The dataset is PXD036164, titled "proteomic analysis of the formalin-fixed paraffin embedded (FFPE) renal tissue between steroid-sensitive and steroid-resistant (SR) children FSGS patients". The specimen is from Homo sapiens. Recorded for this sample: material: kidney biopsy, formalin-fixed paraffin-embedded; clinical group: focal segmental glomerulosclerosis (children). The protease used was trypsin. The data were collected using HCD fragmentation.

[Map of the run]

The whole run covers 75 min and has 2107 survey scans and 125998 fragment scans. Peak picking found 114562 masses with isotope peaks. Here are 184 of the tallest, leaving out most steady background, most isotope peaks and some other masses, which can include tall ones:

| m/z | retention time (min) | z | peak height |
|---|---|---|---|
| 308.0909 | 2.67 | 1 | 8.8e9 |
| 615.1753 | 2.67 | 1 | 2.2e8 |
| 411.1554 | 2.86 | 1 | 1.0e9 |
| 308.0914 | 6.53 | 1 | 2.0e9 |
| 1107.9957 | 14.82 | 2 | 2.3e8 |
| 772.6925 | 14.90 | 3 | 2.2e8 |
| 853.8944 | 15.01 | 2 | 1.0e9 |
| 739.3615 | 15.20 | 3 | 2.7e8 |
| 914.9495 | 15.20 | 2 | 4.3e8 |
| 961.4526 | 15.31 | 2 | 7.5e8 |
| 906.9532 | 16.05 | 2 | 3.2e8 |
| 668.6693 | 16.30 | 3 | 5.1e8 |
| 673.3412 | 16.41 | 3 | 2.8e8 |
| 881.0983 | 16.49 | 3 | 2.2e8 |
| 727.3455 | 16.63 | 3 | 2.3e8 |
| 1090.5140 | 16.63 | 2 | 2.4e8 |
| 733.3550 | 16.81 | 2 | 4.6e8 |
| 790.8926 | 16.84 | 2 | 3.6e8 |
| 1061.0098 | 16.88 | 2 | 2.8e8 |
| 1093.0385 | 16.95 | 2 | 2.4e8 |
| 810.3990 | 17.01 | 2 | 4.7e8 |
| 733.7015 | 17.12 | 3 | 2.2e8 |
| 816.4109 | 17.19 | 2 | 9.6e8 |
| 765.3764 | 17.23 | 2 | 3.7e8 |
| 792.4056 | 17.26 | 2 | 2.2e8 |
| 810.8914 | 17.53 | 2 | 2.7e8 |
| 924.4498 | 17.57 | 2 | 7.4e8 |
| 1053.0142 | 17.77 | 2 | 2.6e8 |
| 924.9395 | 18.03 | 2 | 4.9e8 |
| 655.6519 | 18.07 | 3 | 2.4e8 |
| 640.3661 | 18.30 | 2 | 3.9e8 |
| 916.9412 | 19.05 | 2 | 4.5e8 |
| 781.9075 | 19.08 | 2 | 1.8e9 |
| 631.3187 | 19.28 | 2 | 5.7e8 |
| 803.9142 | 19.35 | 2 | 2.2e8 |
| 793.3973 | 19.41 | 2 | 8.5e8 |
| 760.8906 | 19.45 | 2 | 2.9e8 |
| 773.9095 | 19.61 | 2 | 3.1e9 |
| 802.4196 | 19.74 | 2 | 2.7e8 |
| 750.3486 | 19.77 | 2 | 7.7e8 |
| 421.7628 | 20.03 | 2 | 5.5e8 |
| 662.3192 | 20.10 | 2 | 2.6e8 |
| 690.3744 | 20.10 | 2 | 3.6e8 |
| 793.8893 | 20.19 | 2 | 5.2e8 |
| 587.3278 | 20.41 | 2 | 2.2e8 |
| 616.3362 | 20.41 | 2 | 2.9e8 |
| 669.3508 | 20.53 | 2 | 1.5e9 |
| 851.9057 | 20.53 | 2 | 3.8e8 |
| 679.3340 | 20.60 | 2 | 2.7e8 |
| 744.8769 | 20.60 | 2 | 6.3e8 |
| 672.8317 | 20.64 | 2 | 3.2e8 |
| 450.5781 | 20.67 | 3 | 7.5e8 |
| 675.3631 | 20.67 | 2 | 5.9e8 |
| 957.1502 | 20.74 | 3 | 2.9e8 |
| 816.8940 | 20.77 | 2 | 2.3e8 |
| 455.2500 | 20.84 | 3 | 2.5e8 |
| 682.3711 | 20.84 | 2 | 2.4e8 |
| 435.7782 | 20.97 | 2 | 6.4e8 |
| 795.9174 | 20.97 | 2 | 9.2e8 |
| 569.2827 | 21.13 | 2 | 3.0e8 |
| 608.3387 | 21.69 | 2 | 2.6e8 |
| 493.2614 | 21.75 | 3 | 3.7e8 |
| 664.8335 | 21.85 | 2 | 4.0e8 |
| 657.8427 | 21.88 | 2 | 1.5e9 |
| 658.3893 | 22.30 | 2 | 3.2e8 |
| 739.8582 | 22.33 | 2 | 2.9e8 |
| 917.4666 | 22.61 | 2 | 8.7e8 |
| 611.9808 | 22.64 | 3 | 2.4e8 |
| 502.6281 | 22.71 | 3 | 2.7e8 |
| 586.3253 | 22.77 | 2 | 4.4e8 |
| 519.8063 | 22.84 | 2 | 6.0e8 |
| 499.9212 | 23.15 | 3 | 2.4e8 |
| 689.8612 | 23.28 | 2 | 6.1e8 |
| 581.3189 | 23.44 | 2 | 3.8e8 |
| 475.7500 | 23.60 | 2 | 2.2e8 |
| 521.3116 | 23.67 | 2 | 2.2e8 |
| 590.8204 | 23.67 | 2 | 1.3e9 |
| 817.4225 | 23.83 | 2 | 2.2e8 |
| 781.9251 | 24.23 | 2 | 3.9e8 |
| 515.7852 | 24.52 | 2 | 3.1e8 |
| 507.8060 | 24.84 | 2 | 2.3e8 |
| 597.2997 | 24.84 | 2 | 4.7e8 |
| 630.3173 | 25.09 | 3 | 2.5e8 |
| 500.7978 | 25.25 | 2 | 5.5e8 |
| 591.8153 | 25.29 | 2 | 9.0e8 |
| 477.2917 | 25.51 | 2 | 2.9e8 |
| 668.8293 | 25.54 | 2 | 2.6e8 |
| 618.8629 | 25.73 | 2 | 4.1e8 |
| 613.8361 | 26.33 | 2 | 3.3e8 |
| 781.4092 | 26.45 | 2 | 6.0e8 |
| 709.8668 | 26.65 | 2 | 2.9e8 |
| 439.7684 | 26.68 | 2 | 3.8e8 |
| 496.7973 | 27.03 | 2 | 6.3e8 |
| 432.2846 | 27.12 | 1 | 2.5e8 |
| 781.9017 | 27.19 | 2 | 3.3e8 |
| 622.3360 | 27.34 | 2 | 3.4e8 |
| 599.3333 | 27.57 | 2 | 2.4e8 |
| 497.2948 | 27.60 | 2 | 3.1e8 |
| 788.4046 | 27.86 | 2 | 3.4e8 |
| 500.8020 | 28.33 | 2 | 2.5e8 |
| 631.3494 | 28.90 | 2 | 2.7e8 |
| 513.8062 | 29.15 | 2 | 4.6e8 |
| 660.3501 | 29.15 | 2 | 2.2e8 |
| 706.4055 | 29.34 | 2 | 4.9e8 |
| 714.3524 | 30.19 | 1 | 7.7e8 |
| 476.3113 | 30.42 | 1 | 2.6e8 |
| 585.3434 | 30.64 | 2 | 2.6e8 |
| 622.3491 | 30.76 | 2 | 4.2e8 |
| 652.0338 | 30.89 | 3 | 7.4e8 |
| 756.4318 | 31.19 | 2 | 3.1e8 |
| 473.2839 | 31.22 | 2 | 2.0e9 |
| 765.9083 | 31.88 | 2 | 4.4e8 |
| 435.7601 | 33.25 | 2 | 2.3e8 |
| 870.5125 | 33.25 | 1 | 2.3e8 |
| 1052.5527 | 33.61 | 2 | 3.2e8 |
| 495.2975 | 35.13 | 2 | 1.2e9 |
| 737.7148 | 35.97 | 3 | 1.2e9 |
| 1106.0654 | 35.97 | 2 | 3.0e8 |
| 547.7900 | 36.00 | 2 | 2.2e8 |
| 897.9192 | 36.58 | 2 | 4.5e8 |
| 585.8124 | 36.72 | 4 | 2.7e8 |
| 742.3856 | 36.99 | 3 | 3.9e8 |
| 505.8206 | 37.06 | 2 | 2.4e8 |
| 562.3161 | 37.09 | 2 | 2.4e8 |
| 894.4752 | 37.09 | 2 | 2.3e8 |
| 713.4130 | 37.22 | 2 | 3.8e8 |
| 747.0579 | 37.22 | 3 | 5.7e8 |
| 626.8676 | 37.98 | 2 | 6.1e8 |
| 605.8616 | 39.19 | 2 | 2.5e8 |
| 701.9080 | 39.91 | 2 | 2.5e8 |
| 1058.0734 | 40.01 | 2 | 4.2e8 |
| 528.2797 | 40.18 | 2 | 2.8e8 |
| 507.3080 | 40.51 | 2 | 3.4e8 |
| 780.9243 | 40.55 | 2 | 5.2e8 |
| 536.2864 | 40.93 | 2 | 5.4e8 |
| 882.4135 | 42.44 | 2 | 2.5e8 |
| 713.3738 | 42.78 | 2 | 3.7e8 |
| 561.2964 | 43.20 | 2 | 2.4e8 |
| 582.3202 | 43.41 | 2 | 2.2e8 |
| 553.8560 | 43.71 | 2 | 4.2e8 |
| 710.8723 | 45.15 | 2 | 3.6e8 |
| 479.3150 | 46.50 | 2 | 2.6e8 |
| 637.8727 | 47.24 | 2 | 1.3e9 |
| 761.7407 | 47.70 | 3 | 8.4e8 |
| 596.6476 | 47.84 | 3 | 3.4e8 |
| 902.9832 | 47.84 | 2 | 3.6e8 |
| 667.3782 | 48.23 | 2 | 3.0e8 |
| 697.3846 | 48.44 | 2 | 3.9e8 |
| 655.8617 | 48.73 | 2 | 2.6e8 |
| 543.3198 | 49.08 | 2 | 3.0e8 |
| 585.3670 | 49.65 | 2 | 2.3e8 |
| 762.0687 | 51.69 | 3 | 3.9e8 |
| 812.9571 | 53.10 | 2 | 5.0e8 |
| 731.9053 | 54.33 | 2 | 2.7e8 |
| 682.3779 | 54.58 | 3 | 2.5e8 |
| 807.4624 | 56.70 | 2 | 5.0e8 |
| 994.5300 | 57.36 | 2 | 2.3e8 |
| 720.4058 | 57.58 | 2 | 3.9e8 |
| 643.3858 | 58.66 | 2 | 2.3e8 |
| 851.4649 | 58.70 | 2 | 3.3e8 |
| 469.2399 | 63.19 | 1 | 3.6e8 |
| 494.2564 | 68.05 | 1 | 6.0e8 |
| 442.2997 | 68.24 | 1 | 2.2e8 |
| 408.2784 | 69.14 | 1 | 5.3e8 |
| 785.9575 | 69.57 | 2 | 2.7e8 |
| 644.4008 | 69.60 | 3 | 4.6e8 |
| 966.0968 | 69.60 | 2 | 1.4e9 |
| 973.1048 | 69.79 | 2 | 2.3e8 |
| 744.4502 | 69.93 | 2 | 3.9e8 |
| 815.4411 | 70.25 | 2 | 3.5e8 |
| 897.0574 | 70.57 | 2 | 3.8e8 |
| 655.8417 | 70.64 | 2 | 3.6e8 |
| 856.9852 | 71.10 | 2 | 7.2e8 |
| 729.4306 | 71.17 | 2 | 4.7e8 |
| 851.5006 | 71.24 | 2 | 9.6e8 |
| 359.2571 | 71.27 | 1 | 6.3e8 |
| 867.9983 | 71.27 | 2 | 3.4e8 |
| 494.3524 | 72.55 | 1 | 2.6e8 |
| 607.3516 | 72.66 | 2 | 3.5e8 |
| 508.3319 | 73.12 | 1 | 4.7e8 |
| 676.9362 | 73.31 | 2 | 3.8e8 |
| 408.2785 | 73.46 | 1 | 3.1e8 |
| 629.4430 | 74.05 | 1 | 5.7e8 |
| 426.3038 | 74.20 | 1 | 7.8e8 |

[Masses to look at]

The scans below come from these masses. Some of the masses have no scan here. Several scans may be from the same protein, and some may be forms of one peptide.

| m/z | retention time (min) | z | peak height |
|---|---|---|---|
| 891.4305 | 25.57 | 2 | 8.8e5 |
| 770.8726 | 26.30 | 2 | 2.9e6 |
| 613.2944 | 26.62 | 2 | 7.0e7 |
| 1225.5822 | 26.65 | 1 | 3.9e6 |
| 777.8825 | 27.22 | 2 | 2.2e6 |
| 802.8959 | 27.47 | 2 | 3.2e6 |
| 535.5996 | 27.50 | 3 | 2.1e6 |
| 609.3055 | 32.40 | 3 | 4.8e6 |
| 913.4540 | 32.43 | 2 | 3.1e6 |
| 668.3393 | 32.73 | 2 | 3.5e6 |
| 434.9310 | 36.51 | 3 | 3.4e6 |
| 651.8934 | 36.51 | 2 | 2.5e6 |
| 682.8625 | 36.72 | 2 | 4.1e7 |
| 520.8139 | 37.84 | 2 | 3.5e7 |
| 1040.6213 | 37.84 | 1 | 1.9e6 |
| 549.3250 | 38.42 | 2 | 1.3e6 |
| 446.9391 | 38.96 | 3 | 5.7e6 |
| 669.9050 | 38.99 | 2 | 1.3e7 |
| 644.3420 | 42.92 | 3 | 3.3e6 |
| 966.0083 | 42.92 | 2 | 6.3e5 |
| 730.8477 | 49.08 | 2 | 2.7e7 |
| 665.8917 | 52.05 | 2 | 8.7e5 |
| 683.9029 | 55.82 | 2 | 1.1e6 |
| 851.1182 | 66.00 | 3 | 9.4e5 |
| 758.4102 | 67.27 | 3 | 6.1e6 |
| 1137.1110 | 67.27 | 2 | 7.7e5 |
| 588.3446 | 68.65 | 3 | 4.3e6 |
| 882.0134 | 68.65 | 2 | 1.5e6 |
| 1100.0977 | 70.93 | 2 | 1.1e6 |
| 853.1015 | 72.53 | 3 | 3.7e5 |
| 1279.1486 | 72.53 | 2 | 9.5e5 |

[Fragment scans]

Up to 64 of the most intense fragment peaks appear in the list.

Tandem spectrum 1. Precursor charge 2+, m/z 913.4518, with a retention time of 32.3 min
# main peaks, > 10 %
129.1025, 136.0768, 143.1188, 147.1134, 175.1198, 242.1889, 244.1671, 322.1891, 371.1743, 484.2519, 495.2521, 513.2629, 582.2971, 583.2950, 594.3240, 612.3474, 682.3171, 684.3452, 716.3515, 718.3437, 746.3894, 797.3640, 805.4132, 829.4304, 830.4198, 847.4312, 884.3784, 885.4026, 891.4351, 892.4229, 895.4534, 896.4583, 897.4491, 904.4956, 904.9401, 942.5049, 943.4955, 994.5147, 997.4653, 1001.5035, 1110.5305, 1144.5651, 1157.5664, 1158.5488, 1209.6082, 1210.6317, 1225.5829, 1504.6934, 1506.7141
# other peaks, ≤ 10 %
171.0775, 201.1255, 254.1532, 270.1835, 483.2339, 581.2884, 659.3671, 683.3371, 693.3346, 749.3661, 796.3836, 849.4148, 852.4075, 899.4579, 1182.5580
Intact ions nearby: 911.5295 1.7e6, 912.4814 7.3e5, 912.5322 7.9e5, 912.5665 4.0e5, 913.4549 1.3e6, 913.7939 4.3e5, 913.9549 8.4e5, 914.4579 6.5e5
Matches:
1. TDLEK[Methyl]DIISDTSGDFR [85%]
From: Annexin A2 (ANXA2, P07355) (or a close relative)
Peak labels: {"322.1891": "y2+", "805.4132": "y14++", "682.3171": "y6+", "716.3515": "b6+", "175.1198": "y1+", "904.9401": "p-NH3++", "1225.5829": "y11+", "829.4304": "b7+", "884.3784": "y8+", "1504.6934": "b14+", "997.4653": "y9+", "684.3452": "y12++", "1110.5305": "y10+", "1144.5651": "b10+", "942.5049": "b8+", "201.1255": "IS internal"}

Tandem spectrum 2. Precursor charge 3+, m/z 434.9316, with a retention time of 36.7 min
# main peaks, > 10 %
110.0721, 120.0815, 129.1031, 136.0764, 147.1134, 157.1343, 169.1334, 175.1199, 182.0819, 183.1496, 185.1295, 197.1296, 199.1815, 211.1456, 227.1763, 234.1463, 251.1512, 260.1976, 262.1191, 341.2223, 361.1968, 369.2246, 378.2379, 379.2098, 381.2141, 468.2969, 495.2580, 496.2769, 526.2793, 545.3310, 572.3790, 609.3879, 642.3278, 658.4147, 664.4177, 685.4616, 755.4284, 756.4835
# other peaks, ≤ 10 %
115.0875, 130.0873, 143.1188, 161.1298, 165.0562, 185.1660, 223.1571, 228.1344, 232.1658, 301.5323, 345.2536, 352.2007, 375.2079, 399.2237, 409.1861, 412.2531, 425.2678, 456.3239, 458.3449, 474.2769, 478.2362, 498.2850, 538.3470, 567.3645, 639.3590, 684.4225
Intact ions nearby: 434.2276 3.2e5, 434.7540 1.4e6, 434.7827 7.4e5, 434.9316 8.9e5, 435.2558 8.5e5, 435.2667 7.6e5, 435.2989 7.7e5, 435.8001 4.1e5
Matches:
1. HLQFIPVVPPR [99%]
From: Dystroglycan 1 (DAG1, Q14118)
Peak labels: {"120.0815": "imm. F", "664.4177": "y6+", "526.2793": "b4+", "369.2246": "y3+", "175.1199": "y1+", "468.2969": "y4+", "110.0721": "imm. H", "379.2098": "b3+", "361.1968": "b3-H2O+", "251.1512": "b2+", "352.2007": "y3-NH3+", "567.3645": "y5+", "639.3590": "b5+", "223.1571": "a2+", "498.2850": "a4+"}

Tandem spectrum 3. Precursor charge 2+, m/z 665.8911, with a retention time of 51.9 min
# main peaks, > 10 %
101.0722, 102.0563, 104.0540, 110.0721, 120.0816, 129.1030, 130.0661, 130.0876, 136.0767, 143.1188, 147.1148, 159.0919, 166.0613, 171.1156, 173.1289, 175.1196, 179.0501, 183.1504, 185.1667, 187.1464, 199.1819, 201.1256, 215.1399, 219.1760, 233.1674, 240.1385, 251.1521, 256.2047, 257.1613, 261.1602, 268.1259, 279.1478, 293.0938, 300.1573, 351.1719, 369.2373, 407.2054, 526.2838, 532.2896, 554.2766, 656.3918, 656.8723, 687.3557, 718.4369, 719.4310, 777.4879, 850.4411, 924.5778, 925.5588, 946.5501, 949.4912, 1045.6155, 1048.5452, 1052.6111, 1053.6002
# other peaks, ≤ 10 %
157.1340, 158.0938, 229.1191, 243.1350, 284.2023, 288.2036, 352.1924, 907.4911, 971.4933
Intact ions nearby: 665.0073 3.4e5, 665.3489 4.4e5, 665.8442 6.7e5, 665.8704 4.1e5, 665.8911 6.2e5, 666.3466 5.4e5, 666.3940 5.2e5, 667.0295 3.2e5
Compared with scan 2, the neutral mass is about 27.99 Da heavier. Recurring here: that scan's y1+. Moved by the same mass: scan 2's b2+ to 279.1478, b3+ to 407.2054, b4+ to 554.2766.
Matches:
1. [Formyl]-HLQFIPVVPPR [90%]
From: Dystroglycan 1 (DAG1, Q14118)
Peak labels: {"120.0816": "imm. F", "166.0613": "b1+", "175.1196": "y1+", "110.0721": "imm. H", "554.2766": "b4+", "407.2054": "b3+", "656.8723": "p-H2O++", "924.5778": "y8+", "1052.6111": "y9+", "279.1478": "b2+", "777.4879": "y7+", "101.0722": "imm. Q", "251.1521": "a2+", "352.1924": "y3-NH3+", "158.0938": "y1-NH3+"}

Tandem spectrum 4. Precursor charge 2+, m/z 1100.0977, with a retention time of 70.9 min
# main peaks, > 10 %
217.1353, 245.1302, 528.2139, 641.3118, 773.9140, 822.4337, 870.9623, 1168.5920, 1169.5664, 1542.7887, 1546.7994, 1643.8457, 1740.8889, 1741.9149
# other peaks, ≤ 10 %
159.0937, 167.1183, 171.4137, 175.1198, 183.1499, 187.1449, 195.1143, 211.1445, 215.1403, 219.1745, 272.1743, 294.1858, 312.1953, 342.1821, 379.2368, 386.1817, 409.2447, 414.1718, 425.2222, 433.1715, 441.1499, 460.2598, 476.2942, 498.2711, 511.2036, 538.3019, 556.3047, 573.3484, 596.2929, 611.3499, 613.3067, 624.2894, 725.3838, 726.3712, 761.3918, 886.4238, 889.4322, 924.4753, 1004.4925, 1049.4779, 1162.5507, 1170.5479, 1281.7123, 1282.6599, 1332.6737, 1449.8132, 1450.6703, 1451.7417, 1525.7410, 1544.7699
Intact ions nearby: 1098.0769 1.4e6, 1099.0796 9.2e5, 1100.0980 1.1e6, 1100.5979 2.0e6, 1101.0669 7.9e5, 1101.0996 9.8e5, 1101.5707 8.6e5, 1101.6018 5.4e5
Matches:
1. TLPFPPPPALPFYPASAYPR [98%]
From: Constitutive coactivator of PPAR-gamma-like protein 1 (FAM120A, Q9NZB2)
Peak labels: {"870.9623": "y16++", "773.9140": "y14++", "822.4337": "y15++", "1643.8457": "y15+", "1168.5920": "y10+", "1740.8889": "y16+", "1546.7994": "y14+", "217.1353": "PF-CO internal", "245.1302": "PF internal", "215.1403": "b2+", "312.1953": "b3+", "379.2368": "PPAL internal", "761.3918": "y7+", "272.1743": "y2+", "195.1143": "PP internal", "187.1449": "a2+", "294.1858": "b3-H2O+", "538.3019": "b5-H2O+", "211.1445": "LP internal", "175.1198": "y1+", "183.1499": "LP-CO internal", "556.3047": "b5+", "167.1183": "PP-CO internal", "725.3838": "y13++", "342.1821": "PFP internal", "924.4753": "y8+", "460.2598": "PPPPA internal"}

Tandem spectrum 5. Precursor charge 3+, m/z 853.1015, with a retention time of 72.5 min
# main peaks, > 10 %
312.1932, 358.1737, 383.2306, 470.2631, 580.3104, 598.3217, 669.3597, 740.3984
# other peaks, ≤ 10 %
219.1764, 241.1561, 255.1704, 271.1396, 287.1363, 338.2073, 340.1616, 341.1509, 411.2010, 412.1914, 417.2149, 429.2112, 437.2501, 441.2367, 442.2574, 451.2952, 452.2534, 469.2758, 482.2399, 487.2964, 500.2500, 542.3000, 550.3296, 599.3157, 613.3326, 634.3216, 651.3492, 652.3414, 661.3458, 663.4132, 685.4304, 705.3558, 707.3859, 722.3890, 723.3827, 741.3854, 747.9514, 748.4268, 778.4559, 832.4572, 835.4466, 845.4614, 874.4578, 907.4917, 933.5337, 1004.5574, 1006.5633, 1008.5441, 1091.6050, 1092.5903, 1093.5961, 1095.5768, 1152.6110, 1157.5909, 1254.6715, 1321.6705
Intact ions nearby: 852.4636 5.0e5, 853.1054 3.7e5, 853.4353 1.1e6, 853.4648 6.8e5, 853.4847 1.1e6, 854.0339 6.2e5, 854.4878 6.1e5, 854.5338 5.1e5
Matches:
1. YSLTLWQAASDPMSVEDLLYVR [90%]
From: Protein FAM151A (FAM151A, Q8WW52)
Peak labels: {"907.4917": "y7+", "1093.5961": "y9+", "652.3414": "y11-H2O++", "874.4578": "b7-H2O+", "1006.5633": "y8+", "778.4559": "y6+", "550.3296": "y4+", "1321.6705": "y11+", "663.4132": "y5+", "437.2501": "y3+", "661.3458": "y11++"}

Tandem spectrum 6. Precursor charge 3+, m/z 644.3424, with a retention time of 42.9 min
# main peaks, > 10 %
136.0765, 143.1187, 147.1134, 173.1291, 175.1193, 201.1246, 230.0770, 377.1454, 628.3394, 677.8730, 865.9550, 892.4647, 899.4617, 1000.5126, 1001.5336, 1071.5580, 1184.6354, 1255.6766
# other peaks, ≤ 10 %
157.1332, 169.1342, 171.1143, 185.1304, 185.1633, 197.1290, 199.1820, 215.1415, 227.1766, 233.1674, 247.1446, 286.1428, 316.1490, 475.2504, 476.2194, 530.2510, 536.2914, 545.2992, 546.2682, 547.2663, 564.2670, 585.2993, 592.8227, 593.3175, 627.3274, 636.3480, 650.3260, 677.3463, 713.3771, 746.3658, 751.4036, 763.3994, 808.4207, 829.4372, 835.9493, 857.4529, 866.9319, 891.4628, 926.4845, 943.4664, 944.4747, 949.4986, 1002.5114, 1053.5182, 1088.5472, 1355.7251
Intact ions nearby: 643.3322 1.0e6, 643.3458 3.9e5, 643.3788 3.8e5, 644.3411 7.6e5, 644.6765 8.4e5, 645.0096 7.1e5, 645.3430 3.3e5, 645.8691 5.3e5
Matches:
1. TVDNFVALATGEK[Methyl]GFGYK [45%]
2. TVDNFVALATGE[Methyl]KGFGYK [15%]
3. TVDNFVALATGEKGFGYK[Methyl] [10%]
Localization is not certain.
From: Peptidyl-prolyl cis-trans isomerase B (PPIB, P23284), if the peptide is right
Peak labels (first sequence): {"173.1291": "a2+", "1071.5580": "y10+", "201.1246": "b2+", "1255.6766": "y12+", "377.1454": "DNF internal", "230.0770": "DN internal", "136.0765": "imm. Y", "1000.5126": "y9+", "628.3394": "y12++", "677.8730": "y13++", "1184.6354": "y11+", "147.1134": "y1+", "865.9550": "y16++", "899.4617": "y8+", "143.1187": "VA-CO internal", "751.4036": "y14++", "1053.5182": "y10-H2O+", "592.8227": "y11++", "171.1143": "VA internal", "316.1490": "b3+", "808.4207": "y15++", "157.1332": "AL-CO internal", "286.1428": "y5++", "185.1304": "AL internal", "247.1446": "FV internal"}

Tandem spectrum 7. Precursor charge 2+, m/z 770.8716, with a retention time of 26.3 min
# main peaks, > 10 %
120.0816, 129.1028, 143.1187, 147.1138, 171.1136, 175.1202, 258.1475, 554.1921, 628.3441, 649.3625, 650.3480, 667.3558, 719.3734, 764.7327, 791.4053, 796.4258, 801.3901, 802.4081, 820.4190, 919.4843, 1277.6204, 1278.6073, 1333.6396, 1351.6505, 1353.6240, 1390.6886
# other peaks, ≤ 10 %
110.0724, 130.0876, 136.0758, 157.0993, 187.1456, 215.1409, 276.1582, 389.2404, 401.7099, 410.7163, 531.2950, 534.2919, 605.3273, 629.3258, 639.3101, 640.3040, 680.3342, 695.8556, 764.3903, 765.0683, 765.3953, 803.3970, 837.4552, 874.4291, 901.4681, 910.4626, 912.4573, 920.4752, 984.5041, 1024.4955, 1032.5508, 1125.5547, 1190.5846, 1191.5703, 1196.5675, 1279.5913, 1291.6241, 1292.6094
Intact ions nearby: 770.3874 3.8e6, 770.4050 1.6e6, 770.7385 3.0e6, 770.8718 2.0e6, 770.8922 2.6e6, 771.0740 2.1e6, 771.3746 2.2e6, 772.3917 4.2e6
Matches:
1. VGSGDTNNFPYLEK [99%]
From: N-acetylneuraminate-9-phosphate synthase (NANS, Q9NR45)
Peak labels: {"649.3625": "y5+", "258.1475": "y2-H2O+", "129.1028": "a2+", "147.1138": "y1+", "120.0816": "imm. F", "796.4258": "y6+", "136.0758": "imm. Y", "389.2404": "y3+", "276.1582": "y2+", "157.0993": "b2+", "130.0876": "y1-NH3+", "1279.5913": "y11-H2O+", "1024.4955": "y8+", "534.2919": "y4-H2O+", "640.3040": "y11-H2O++", "910.4626": "y7+", "1125.5547": "y9+"}

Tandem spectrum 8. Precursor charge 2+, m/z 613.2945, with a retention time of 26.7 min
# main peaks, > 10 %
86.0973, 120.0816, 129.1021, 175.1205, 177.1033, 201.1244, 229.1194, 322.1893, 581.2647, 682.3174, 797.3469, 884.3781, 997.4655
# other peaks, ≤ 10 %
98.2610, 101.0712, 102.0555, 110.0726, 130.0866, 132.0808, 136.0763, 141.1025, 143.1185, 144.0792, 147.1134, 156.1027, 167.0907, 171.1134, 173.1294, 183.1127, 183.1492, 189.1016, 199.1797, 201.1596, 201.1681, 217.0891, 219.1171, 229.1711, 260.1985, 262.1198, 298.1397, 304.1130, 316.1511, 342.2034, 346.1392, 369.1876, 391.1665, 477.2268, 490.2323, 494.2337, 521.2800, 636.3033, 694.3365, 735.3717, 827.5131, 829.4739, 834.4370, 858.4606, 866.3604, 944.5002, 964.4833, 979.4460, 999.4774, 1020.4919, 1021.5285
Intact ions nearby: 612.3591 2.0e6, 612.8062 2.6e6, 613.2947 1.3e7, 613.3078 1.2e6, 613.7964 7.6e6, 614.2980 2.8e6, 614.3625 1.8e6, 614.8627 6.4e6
Compared with scan 1, the neutral mass is about 600.31 Da lighter. Recurring here: that scan's y1+, y2+, y6+, y8+ and y9+. Shifted by that mass: that scan's b7+ to 229.1194 (b2+ here).
Matches:
1. DIISDTSGDFR [99%]
From: Annexin A2 (ANXA2, P07355) (or a close relative)
Peak labels: {"201.1244": "a2+", "86.0973": "imm. L/I", "884.3781": "y8+", "229.1194": "b2+", "322.1893": "y2+", "997.4655": "y9+", "682.3174": "y6+", "797.3469": "y7+", "120.0816": "imm. F", "175.1205": "y1+", "581.2647": "y5+", "342.2034": "b3+", "866.3604": "y8-H2O+", "494.2337": "y4+", "298.1397": "ISD-H2O internal", "316.1511": "ISD internal", "979.4460": "y9-H2O+", "304.1130": "SDT internal", "490.2323": "y9-H2O++"}

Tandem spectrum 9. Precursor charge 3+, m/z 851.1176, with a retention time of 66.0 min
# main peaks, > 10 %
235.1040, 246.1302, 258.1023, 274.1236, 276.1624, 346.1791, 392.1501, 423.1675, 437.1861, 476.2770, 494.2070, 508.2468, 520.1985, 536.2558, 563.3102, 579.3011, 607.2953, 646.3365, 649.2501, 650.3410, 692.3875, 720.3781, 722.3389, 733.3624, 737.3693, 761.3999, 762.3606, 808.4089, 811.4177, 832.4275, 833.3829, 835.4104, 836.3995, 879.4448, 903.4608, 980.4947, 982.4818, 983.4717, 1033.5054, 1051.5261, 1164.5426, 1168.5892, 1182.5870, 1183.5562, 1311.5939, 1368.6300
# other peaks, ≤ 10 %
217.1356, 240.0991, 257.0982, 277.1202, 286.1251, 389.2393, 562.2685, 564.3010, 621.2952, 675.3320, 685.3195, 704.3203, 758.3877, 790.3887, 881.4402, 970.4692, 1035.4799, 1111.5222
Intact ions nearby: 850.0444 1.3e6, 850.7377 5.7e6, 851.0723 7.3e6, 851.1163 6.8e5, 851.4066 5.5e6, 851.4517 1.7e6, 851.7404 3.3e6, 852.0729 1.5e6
Matches:
1. QSHTLPFPPPPALPFYPASAYPR [60%]
From: Constitutive coactivator of PPAR-gamma-like protein 1 (FAM120A, Q9NZB2), if the peptide is right
Peak labels: {"437.1861": "b4-NH3+", "1168.5892": "y10+", "1182.5870": "b11-NH3+", "761.3999": "y7+", "811.4177": "b7+", "692.3875": "b13++", "646.3365": "b6-H2O+"}
Probable second peptide in the scan: LC[Carbamidomethyl]YVALDFEQEMATAASSSSLEK (3+), giving b2+ 274.1236, y3+ 389.2393, b4+ 536.2558, b5+ 607.2953, b6+ 720.3781, y7+ 737.3693, y8+ 808.4089, y9+ 879.4448, y10+ 980.4947, y11+ 1051.5261

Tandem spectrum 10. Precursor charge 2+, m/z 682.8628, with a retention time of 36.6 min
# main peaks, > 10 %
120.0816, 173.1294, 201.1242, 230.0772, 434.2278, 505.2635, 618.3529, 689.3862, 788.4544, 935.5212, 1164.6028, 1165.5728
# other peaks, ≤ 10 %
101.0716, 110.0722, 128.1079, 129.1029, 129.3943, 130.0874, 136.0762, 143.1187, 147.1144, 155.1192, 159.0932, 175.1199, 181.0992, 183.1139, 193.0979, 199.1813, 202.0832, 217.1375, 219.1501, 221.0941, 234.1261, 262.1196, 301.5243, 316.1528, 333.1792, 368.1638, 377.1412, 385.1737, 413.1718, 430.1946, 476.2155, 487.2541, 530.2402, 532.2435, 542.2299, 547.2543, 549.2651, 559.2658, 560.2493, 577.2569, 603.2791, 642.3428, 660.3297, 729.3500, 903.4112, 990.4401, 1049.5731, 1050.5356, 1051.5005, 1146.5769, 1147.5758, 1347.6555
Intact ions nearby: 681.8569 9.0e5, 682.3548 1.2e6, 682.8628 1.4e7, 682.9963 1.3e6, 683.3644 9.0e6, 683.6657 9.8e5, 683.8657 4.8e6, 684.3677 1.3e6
Matches:
1. TVDNFVALATGEK [99%]
From: Peptidyl-prolyl cis-trans isomerase B (PPIB, P23284)
Peak labels: {"173.1294": "a2+", "689.3862": "y7+", "788.4544": "y8+", "1164.6028": "y11+", "201.1242": "b2+", "120.0816": "imm. F", "505.2635": "y5+", "434.2278": "y4+", "618.3529": "y6+", "935.5212": "y9+", "230.0772": "DN internal", "333.1792": "y3+", "129.1029": "y1-H2O+", "1049.5731": "y10+", "316.1528": "b3+", "413.1718": "b4-NH3+", "577.2569": "b5+", "147.1144": "y1+", "430.1946": "b4+", "476.2155": "VDNF internal", "1147.5758": "y11-NH3+", "262.1196": "NF internal", "183.1139": "b2-H2O+", "1146.5769": "y11-H2O+", "202.0832": "DN-CO internal", "234.1261": "NF-CO internal", "130.0874": "y1-NH3+", "729.3500": "b7-H2O+", "487.2541": "y5-H2O+"}

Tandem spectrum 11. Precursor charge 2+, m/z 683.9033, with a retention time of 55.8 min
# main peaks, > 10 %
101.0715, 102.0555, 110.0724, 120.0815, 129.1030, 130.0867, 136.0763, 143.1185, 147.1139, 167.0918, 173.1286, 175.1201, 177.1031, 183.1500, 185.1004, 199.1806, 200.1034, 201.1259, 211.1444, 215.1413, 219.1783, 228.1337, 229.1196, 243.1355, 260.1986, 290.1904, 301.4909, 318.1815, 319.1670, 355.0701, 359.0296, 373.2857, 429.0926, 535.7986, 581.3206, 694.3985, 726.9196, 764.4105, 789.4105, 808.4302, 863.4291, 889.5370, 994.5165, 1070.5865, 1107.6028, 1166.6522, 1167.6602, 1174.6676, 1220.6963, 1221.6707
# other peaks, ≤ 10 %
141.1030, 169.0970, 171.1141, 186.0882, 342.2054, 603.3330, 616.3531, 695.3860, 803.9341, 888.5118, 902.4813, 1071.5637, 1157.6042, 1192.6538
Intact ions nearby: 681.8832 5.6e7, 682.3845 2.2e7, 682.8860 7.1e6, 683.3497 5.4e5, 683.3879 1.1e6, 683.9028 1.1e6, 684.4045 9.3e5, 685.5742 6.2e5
Matches:
1. [Formyl]-RPIWINADILK [70%]
From: Protein FAM151A (FAM151A, Q8WW52), if the peptide is right
Peak labels: {"994.5165": "b8+", "147.1139": "y1+", "129.1030": "y1-H2O+", "260.1986": "y2+", "1107.6028": "b9+", "130.0867": "y1-NH3+", "185.1004": "b1+", "1220.6963": "b10+", "694.3985": "b5+", "581.3206": "b4+", "373.2857": "y3+", "342.2054": "DIL internal"}

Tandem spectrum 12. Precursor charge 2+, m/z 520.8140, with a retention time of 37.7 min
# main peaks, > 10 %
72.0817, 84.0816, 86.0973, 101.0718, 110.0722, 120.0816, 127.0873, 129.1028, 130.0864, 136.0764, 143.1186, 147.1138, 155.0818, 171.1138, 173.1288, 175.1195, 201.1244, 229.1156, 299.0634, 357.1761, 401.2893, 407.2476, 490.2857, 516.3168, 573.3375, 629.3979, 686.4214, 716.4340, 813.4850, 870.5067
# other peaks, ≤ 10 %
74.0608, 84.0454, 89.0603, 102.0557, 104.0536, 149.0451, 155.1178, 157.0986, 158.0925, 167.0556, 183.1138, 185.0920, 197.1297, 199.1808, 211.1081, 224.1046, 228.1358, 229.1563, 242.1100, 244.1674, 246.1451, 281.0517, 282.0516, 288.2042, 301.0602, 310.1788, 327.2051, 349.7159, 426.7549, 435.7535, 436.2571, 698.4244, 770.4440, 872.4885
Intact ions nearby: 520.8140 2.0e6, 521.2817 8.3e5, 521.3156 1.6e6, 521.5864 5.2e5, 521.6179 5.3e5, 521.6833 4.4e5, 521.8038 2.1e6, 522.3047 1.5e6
Matches:
1. AVGPSLDLLR [99%]
From: Protein FAM151A (FAM151A, Q8WW52)
Peak labels: {"86.0973": "imm. L/I", "143.1186": "a2+", "72.0817": "imm. V", "870.5067": "y8+", "716.4340": "y6+", "171.1138": "b2+", "173.1288": "SL-CO internal", "127.0873": "GP-CO internal", "516.3168": "y4+", "407.2476": "y7++", "201.1244": "SL internal", "175.1195": "y1+", "155.0818": "GP internal", "629.3979": "y5+", "129.1028": "VG-CO internal", "401.2893": "y3+", "813.4850": "y7+", "228.1358": "b3+", "185.0920": "PS internal", "158.0925": "y1-NH3+", "436.2571": "y8++ isotope", "288.2042": "y2+", "698.4244": "y6-H2O+", "349.7159": "y6-H2O++", "435.7535": "y8++", "157.0986": "VG internal", "183.1138": "SL-H2O internal", "426.7549": "y8-H2O++"}

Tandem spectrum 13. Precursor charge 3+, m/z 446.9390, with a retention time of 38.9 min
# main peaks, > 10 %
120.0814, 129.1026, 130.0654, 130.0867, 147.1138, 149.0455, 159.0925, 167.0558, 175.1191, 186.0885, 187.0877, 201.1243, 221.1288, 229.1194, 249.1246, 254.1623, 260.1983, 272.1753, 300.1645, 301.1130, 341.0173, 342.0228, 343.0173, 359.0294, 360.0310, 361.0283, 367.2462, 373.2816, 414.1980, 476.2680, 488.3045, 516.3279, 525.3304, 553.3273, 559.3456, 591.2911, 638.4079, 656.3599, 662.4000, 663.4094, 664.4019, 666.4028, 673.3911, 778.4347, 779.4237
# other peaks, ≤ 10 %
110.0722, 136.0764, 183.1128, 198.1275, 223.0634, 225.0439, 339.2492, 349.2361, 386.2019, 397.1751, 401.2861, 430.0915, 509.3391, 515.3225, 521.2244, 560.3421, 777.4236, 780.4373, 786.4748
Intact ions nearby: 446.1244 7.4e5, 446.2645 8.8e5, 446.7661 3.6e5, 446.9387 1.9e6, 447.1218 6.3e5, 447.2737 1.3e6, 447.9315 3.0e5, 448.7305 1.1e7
Matches:
1. RPIWINADILK [99%]
From: Protein FAM151A (FAM151A, Q8WW52)
Peak labels: {"553.3273": "b4+", "367.2462": "b3+", "159.0925": "imm. W", "673.3911": "y6+", "525.3304": "a4+", "254.1623": "b2+", "147.1138": "y1+", "260.1983": "y2+", "559.3456": "y5+", "301.1130": "NAD internal", "129.1026": "y1-H2O+", "414.1980": "INAD internal", "175.1191": "b3-H2O++", "656.3599": "y6-NH3+", "373.2816": "y3+", "488.3045": "y4+", "130.0867": "y1-NH3+", "666.4028": "b5+", "339.2492": "a3+", "786.4748": "y7+", "349.2361": "b3-H2O+"}

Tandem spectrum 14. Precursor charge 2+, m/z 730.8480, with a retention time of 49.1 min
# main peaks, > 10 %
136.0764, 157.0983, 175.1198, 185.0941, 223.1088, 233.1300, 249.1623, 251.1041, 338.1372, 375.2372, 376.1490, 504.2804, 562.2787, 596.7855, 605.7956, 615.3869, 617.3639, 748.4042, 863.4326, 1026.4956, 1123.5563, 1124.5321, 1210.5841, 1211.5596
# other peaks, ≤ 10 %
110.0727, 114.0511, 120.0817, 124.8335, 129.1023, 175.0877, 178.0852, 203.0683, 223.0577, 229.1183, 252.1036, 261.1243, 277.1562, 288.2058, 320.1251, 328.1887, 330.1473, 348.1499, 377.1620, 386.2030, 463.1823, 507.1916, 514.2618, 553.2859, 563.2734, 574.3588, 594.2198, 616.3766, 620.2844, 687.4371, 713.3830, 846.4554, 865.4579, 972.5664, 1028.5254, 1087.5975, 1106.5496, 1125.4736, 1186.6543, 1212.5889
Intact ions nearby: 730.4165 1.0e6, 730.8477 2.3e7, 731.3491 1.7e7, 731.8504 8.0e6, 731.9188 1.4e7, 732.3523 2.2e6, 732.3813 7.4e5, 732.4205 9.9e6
Matches:
1. SYSPYDMLESIR [99%]
From: Annexin A2 (ANXA2, P07355) (or a close relative)
Peak labels: {"223.1088": "a2+", "1123.5563": "y9+", "863.4326": "y7+", "251.1041": "b2+", "1026.4956": "y8+", "1210.5841": "y10+", "562.2787": "y9++", "748.4042": "y6+", "175.1198": "y1+", "136.0764": "imm. Y", "617.3639": "y5+", "233.1300": "PY-CO internal", "504.2804": "y4+", "375.2372": "y3+", "338.1372": "b3+", "157.0983": "SP-CO internal", "596.7855": "y10-H2O++", "185.0941": "SP internal", "605.7956": "y10++", "261.1243": "PY internal", "463.1823": "SPYD internal", "320.1251": "b3-H2O+", "507.1916": "PYDM internal", "288.2058": "y2+"}

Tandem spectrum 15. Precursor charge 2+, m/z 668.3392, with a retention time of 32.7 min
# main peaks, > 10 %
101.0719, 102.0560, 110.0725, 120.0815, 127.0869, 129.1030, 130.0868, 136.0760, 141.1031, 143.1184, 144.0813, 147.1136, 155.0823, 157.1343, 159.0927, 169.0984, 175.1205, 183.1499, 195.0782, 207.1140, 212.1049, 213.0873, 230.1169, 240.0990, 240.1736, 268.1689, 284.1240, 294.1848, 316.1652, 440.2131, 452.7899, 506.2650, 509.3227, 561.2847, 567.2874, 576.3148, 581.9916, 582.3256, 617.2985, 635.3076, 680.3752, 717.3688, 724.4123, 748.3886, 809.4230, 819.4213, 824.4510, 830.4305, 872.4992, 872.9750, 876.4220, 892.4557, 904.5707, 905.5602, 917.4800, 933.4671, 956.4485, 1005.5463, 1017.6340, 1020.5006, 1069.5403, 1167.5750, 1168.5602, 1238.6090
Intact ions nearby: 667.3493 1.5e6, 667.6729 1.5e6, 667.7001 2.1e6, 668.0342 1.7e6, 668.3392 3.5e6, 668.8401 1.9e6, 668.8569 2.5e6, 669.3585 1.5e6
Matches:
1. PAFSNALEPDFK [99%]
From: Dystroglycan 1 (DAG1, Q14118)
Peak labels: {"506.2650": "y4+", "169.0984": "b2+", "120.0815": "imm. F", "294.1848": "y2+", "141.1031": "a2+", "129.1030": "y1-H2O+", "147.1136": "y1+", "1020.5006": "y9+", "1167.5750": "y10+", "130.0868": "y1-NH3+", "102.0560": "imm. E", "748.3886": "y6+", "635.3076": "y5+", "316.1652": "b3+", "819.4213": "y7+", "617.2985": "y5-H2O+", "1238.6090": "y11+", "933.4671": "y8+"}

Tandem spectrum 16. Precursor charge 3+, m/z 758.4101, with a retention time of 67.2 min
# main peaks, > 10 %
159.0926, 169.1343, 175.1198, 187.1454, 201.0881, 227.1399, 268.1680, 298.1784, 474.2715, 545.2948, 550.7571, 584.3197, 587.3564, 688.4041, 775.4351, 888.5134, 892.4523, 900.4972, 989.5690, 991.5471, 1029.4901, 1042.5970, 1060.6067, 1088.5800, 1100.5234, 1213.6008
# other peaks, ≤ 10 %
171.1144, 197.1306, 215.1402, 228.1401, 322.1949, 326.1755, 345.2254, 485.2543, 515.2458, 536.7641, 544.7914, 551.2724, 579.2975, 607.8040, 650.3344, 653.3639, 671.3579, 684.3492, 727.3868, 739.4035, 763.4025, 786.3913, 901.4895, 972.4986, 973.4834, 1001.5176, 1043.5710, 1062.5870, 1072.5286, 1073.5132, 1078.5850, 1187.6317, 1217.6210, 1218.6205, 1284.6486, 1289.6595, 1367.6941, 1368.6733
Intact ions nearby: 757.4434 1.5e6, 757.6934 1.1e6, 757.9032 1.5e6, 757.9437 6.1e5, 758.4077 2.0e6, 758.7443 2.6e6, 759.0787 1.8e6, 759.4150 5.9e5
Matches:
1. FVTHVSDWGALATISTLEAVR [99%]
From: Protein CREG1 (CREG1, O75629)
Peak labels: {"775.4351": "y7+", "1100.5234": "b10+", "989.5690": "y9+", "1060.6067": "y10+", "888.5134": "y8+", "688.4041": "y6+", "1029.4901": "b9+", "175.1198": "y1+", "587.3564": "y5+", "474.2715": "y4+", "159.0926": "imm. W", "201.0881": "EA internal", "1042.5970": "y10-H2O+", "1213.6008": "b11+", "584.3197": "b5+", "187.1454": "TI-CO internal", "550.7571": "b10++", "345.2254": "y3+", "786.3913": "b7+", "515.2458": "b9++", "1367.6941": "b13-H2O+", "215.1402": "TI internal", "1284.6486": "b12+", "1072.5286": "a10+", "485.2543": "b4+", "1043.5710": "y10-NH3+", "197.1306": "TI-H2O internal", "684.3492": "b13-H2O++", "171.1144": "AV internal", "671.3579": "b6+"}

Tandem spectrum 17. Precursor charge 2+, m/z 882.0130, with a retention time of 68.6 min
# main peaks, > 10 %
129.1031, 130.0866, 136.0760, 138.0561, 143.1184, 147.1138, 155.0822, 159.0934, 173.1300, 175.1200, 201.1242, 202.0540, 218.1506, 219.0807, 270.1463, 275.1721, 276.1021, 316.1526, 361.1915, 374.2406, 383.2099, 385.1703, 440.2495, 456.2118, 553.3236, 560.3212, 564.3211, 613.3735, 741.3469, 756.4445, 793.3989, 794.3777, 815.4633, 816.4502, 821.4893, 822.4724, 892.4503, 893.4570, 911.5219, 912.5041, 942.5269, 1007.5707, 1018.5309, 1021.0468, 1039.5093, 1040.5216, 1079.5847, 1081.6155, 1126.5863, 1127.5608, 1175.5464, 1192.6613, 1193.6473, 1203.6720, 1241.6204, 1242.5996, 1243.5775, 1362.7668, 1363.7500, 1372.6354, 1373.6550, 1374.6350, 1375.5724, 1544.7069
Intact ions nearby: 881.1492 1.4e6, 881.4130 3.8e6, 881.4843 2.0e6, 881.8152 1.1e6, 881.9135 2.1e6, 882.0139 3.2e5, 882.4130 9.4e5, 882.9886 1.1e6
Matches:
1. LSSLGLLHWPVWVGAK [99%]
From: Protein FAM151A (FAM151A, Q8WW52)
Peak labels: {"756.4445": "y7+", "942.5269": "y8+", "275.1721": "y3+", "1079.5847": "y9+", "201.1242": "b2+", "1007.5707": "b9+", "129.1031": "y1-H2O+", "147.1138": "y1+", "374.2406": "y4+", "560.3212": "y5+", "821.4893": "b8+", "159.0934": "imm. W", "270.1463": "b3-H2O+", "173.1300": "a2+", "1192.6613": "y10+", "1362.7668": "y12+", "130.0866": "y1-NH3+", "383.2099": "WPV internal", "218.1506": "y2+", "440.2495": "b5-H2O+", "816.4502": "y15-H2O++"}

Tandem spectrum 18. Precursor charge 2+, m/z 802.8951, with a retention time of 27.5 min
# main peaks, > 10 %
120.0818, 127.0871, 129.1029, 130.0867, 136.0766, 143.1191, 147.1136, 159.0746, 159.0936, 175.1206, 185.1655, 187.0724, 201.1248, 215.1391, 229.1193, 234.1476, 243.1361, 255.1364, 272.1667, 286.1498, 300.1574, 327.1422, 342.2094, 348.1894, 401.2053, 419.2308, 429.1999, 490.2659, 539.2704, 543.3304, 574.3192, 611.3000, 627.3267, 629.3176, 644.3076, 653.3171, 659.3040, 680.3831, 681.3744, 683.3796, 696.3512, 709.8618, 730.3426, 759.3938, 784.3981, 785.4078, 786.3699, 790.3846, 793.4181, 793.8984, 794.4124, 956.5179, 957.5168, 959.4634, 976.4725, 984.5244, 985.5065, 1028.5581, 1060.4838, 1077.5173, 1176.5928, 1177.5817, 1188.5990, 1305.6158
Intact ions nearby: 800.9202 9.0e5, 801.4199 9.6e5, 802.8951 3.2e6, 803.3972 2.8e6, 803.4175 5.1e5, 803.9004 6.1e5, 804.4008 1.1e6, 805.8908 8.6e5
Matches:
1. DALEVTWYHAANSK [99%]
From: Protein FAM151A (FAM151A, Q8WW52)
Peak labels: {"1077.5173": "y9+", "300.1574": "b3+", "429.1999": "b4+", "187.0724": "b2+", "627.3267": "y6+", "790.3846": "y7+", "243.1361": "LE internal", "976.4725": "y8+", "1176.5928": "y10+", "129.1029": "y1-H2O+", "490.2659": "y5+", "136.0766": "imm. Y", "1305.6158": "y11+", "147.1136": "y1+", "419.2308": "y4+", "201.1248": "VT internal", "272.1667": "a3+", "629.3176": "b6+", "234.1476": "y2+", "401.2053": "a4+", "793.8984": "p-H2O++", "229.1193": "EV internal", "539.2704": "y9++", "130.0867": "y1-NH3+", "653.3171": "y11++", "611.3000": "b6-H2O+", "159.0746": "a2+", "348.1894": "y3+", "1060.4838": "y9-NH3+", "709.8618": "y12++", "644.3076": "y11-H2O++", "215.1391": "LE-CO internal", "159.0936": "imm. W"}

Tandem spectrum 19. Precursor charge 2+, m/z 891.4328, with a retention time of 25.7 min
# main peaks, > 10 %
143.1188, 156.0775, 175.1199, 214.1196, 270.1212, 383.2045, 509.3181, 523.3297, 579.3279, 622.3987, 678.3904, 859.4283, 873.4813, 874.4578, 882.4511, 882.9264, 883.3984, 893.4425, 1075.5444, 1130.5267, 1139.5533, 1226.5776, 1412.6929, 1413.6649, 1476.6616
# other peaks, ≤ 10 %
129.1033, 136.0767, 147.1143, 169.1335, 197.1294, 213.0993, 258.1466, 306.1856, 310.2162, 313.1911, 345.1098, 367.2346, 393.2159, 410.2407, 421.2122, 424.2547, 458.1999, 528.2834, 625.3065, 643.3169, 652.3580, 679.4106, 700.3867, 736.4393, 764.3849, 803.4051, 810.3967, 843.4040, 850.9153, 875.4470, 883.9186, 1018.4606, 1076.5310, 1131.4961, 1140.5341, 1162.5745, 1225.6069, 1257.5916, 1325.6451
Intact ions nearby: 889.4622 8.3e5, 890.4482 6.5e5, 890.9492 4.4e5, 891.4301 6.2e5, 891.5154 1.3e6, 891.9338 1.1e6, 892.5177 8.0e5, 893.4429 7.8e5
Matches:
1. YK[Methyl]SYSPYDM[Oxidation]LESIR [40%]
From: Annexin A2 (ANXA2, P07355) (or a close relative), if the peptide is right
Peak labels: {"859.4283": "p-CH4SO++", "175.1199": "y1+", "1075.5444": "y9-CH4SO+", "882.9264": "p-NH3++", "1139.5533": "y9+", "1226.5776": "y10+", "1476.6616": "y12+", "306.1856": "b2+", "136.0767": "imm. Y", "643.3169": "b5+", "393.2159": "b3+", "1162.5745": "y10-CH4SO+", "625.3065": "b5-H2O+", "764.3849": "y6+", "1325.6451": "y11-CH4SO+", "1018.4606": "b8+"}

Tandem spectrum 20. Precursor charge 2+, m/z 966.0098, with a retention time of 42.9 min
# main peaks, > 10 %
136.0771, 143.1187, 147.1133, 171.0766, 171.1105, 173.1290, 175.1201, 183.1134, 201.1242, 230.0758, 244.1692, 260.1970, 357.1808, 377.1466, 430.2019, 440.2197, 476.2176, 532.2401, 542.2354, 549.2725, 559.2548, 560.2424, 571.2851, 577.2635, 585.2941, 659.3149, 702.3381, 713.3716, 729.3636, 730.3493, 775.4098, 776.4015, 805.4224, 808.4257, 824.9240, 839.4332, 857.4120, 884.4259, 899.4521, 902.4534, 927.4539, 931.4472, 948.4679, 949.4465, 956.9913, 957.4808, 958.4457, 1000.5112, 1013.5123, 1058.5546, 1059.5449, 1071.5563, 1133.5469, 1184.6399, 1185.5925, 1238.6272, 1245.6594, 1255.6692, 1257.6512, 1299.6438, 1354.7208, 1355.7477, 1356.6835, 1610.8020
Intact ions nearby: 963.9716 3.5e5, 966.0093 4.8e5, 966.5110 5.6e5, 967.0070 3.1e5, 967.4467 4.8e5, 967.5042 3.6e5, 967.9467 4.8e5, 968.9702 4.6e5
Compared with scan 10, the neutral mass is about 566.29 Da heavier. Recurring here: scan 10's b2+, b5+ and y1+. Moved by the same mass: scan 10's y4+ to 1000.5112 (y9+ here), y5+ to 1071.5563 (y10+ here), y6+ to 1184.6399 (y11+ here), y7+ to 1255.6692 (y12+ here), y8+ to 1354.7208 (y13+ here).
Matches:
1. TVDNFVALATGEK[Methyl]GFGYK [65%]
2. TVDNFVALATGE[Methyl]KGFGYK [25%]
Localization is not certain.
From: Peptidyl-prolyl cis-trans isomerase B (PPIB, P23284)
Peak labels (first sequence): {"1255.6692": "y12+", "1071.5563": "y10+", "1184.6399": "y11+", "1354.7208": "y13+", "1000.5112": "y9+", "173.1290": "a2+", "577.2635": "b5+", "136.0771": "imm. Y", "201.1242": "b2+", "147.1133": "y1+", "560.2424": "b5-NH3+", "899.4521": "y8+", "559.2548": "b5-H2O+", "957.4808": "p-NH3++", "956.9913": "p-H2O++", "377.1466": "DNF internal", "730.3493": "b7-NH3+", "230.0758": "DN internal", "808.4257": "y15++", "183.1134": "b2-H2O+", "1238.6272": "y12-NH3+", "729.3636": "b7-H2O+", "476.2176": "VDNF internal", "659.3149": "b6-NH3+", "857.4120": "y16-NH3++", "571.2851": "y5+", "884.4259": "b17-NH3++"}

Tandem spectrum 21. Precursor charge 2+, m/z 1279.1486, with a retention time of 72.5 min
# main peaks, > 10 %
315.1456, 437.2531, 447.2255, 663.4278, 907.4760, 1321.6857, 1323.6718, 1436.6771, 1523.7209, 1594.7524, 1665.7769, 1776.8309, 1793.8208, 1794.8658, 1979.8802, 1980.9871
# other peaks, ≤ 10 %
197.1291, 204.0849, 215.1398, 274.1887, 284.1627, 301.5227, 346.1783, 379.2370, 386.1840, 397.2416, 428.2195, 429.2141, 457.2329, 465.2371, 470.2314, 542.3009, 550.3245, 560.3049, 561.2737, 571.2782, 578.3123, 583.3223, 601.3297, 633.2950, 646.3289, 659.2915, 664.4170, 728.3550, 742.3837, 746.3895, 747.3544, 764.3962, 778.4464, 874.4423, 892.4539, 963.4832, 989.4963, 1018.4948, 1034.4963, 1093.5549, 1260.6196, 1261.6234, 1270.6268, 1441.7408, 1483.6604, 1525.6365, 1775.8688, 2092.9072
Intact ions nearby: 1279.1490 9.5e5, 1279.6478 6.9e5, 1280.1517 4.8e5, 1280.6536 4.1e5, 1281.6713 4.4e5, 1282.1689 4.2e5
Same neutral mass as scan 5, in a different charge state and at about the same time. Shared peaks include scan 5's y3+, y4+, y5+, y6+, y7+ and y11+.
Matches:
1. YSLTLWQAASDPMSVEDLLYVR [99%]
From: Protein FAM151A (FAM151A, Q8WW52)
Peak labels: {"1321.6857": "y11+", "1594.7524": "y14+", "1523.7209": "y13+", "663.4278": "y5+", "1776.8309": "y16-NH3+", "447.2255": "b4-H2O+", "437.2531": "y3+", "907.4760": "y7+", "315.1456": "WQ internal", "550.3245": "y4+", "963.4832": "b8+", "465.2371": "b4+", "778.4464": "y6+", "560.3049": "b5-H2O+", "764.3962": "b6+", "1270.6268": "p-NH3++", "1775.8688": "y16-H2O+", "346.1783": "b3-H2O+", "892.4539": "b7+", "874.4423": "b7-H2O+", "746.3895": "b6-H2O+", "578.3123": "b5+", "274.1887": "y2+", "386.1840": "WQA internal", "215.1398": "LT internal", "197.1291": "LT-H2O internal"}

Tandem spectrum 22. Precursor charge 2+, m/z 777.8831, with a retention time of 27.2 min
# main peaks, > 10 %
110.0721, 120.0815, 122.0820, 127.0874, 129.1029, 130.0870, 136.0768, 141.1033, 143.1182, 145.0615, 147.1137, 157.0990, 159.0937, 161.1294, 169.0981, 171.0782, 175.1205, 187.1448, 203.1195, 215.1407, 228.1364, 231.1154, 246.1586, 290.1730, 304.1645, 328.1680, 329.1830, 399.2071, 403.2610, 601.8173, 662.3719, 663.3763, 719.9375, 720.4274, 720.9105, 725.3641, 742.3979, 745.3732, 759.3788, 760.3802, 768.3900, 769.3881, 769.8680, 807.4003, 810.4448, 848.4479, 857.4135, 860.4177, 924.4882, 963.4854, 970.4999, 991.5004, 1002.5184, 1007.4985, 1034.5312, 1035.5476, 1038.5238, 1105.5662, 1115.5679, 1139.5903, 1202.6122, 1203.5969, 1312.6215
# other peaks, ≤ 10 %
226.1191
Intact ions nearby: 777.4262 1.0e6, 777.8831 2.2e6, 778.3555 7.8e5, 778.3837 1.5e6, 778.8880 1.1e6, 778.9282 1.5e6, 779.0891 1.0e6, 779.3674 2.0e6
Compared with scan 7, this peptide measures about 14.02 Da heavier. Recurring here: that scan's b2+ and y1+. Moved by the same mass: scan 7's y2+ to 290.1730, y3+ to 403.2610, y5+ to 663.3763, y6+ to 810.4448, y7+ to 924.4882.
Matches:
1. VGSGDTNNFPYLE[Methyl]K [85%]
From: N-acetylneuraminate-9-phosphate synthase (NANS, Q9NR45)
Peak labels: {"663.3763": "y5+", "129.1029": "a2+", "810.4448": "y6+", "120.0815": "imm. F", "136.0768": "imm. Y", "924.4882": "y7+", "147.1137": "y1+", "1038.5238": "y8+", "1139.5903": "y9+", "157.0990": "b2+", "130.0870": "y1-NH3+", "290.1730": "y2+", "403.2610": "y3+", "226.1191": "b3-H2O+"}

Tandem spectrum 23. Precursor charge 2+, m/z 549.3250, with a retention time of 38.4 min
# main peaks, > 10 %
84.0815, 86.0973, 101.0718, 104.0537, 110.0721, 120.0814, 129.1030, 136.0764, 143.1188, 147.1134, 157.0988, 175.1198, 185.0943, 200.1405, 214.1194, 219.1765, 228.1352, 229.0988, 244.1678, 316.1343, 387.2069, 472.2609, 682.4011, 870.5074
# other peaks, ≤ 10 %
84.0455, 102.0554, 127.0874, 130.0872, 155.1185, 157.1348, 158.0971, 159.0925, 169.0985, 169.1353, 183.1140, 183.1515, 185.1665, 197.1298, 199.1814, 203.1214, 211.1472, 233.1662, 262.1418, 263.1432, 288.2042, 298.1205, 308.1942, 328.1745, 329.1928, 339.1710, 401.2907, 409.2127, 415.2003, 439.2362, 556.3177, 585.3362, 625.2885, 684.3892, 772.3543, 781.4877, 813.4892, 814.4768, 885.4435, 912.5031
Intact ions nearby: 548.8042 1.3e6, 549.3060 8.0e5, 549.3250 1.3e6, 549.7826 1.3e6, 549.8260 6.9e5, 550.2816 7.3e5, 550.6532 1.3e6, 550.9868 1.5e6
Against scan 12, the neutral mass is about 57.02 Da heavier. Recurring here: that scan's y1+, y2+, y3+, y7+ and y8+. Moved by the same mass: that scan's b2+ to 228.1352.
Matches:
1. [Carbamidomethyl]-AVGPSLDLLR [55%]
From: Protein FAM151A (FAM151A, Q8WW52), if the peptide is right
Peak labels: {"86.0973": "imm. L/I", "200.1405": "a2+", "870.5074": "y8+", "101.0718": "a1+", "175.1198": "y1+", "228.1352": "b2+", "813.4892": "y7+", "401.2907": "y3+", "288.2042": "y2+"}

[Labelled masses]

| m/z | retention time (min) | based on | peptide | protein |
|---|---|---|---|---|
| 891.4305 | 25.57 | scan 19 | YK[Methyl]SYSPYDM[Oxidation]LESIR (only a guess) | ANXA2 (or a close relative), if the peptide is right |
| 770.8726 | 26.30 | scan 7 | VGSGDTNNFPYLEK | NANS |
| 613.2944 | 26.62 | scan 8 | DIISDTSGDFR | ANXA2 (or a close relative) |
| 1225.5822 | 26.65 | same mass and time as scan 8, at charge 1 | DIISDTSGDFR | ANXA2 (or a close relative) |
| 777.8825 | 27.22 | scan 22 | VGSGDTNNFPYLE[Methyl]K | NANS |
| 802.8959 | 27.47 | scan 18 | DALEVTWYHAANSK | FAM151A |
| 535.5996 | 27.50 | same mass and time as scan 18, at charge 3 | DALEVTWYHAANSK | FAM151A |
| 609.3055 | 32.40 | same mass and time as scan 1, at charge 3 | TDLEK[Methyl]DIISDTSGDFR | ANXA2 (or a close relative) |
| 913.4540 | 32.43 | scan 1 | TDLEK[Methyl]DIISDTSGDFR | ANXA2 (or a close relative) |
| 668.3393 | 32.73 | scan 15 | PAFSNALEPDFK | DAG1 |
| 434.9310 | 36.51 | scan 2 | HLQFIPVVPPR | DAG1 |
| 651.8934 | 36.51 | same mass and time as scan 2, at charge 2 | HLQFIPVVPPR | DAG1 |
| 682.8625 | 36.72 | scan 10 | TVDNFVALATGEK | PPIB |
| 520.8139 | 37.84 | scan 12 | AVGPSLDLLR | FAM151A |
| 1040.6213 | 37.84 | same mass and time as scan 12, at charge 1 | AVGPSLDLLR | FAM151A |
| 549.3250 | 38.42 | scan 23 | [Carbamidomethyl]-AVGPSLDLLR (uncertain) | FAM151A, if the peptide is right |
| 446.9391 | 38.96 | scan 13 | RPIWINADILK | FAM151A |
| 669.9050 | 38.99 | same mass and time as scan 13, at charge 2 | RPIWINADILK | FAM151A |
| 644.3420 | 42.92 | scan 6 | TVDNFVALATGEK[Methyl]GFGYK (only a guess) | PPIB, if the peptide is right |
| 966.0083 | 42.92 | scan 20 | TVDNFVALATGEK[Methyl]GFGYK (site uncertain) | PPIB |
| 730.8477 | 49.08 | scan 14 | SYSPYDMLESIR | ANXA2 (or a close relative) |
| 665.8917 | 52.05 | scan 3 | [Formyl]-HLQFIPVVPPR | DAG1 |
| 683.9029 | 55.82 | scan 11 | [Formyl]-RPIWINADILK (uncertain) | FAM151A, if the peptide is right |
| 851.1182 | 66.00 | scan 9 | QSHTLPFPPPPALPFYPASAYPR (uncertain) | FAM120A, if the peptide is right |
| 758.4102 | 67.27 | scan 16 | FVTHVSDWGALATISTLEAVR | CREG1 |
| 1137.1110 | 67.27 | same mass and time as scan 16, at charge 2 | FVTHVSDWGALATISTLEAVR | CREG1 |
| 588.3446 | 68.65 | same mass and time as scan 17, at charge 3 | LSSLGLLHWPVWVGAK | FAM151A |
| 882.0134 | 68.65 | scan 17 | LSSLGLLHWPVWVGAK | FAM151A |
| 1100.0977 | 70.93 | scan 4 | TLPFPPPPALPFYPASAYPR | FAM120A |
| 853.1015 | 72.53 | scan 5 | YSLTLWQAASDPMSVEDLLYVR | FAM151A |
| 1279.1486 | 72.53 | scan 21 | YSLTLWQAASDPMSVEDLLYVR | FAM151A |

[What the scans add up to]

- Scans 1, 8 and 14: 3 peptides of Annexin A2 (ANXA2, P07355). These scans cover residues 153-168 and 234-245 of its 339 residues. Each could also come from a close relative. Scan 19 may belong here too.
- Scans 2, 3 and 15: 2 peptides of Dystroglycan 1 (DAG1, Q14118). These scans cover residues 690-701 and 715-725 of its 895 residues.
- Scans 5, 12, 13, 17, 18 and 21: 5 peptides of Protein FAM151A (FAM151A, Q8WW52). These scans cover residues 66-79, 149-158, 168-178, 268-289 and 431-446 of its 585 residues. Scans 11 and 23 may belong here too.
- Scans 10 and 20: 2 peptides of Peptidyl-prolyl cis-trans isomerase B (PPIB, P23284). These scans cover residues 72-89 of its 216 residues. Scan 6 may belong here too.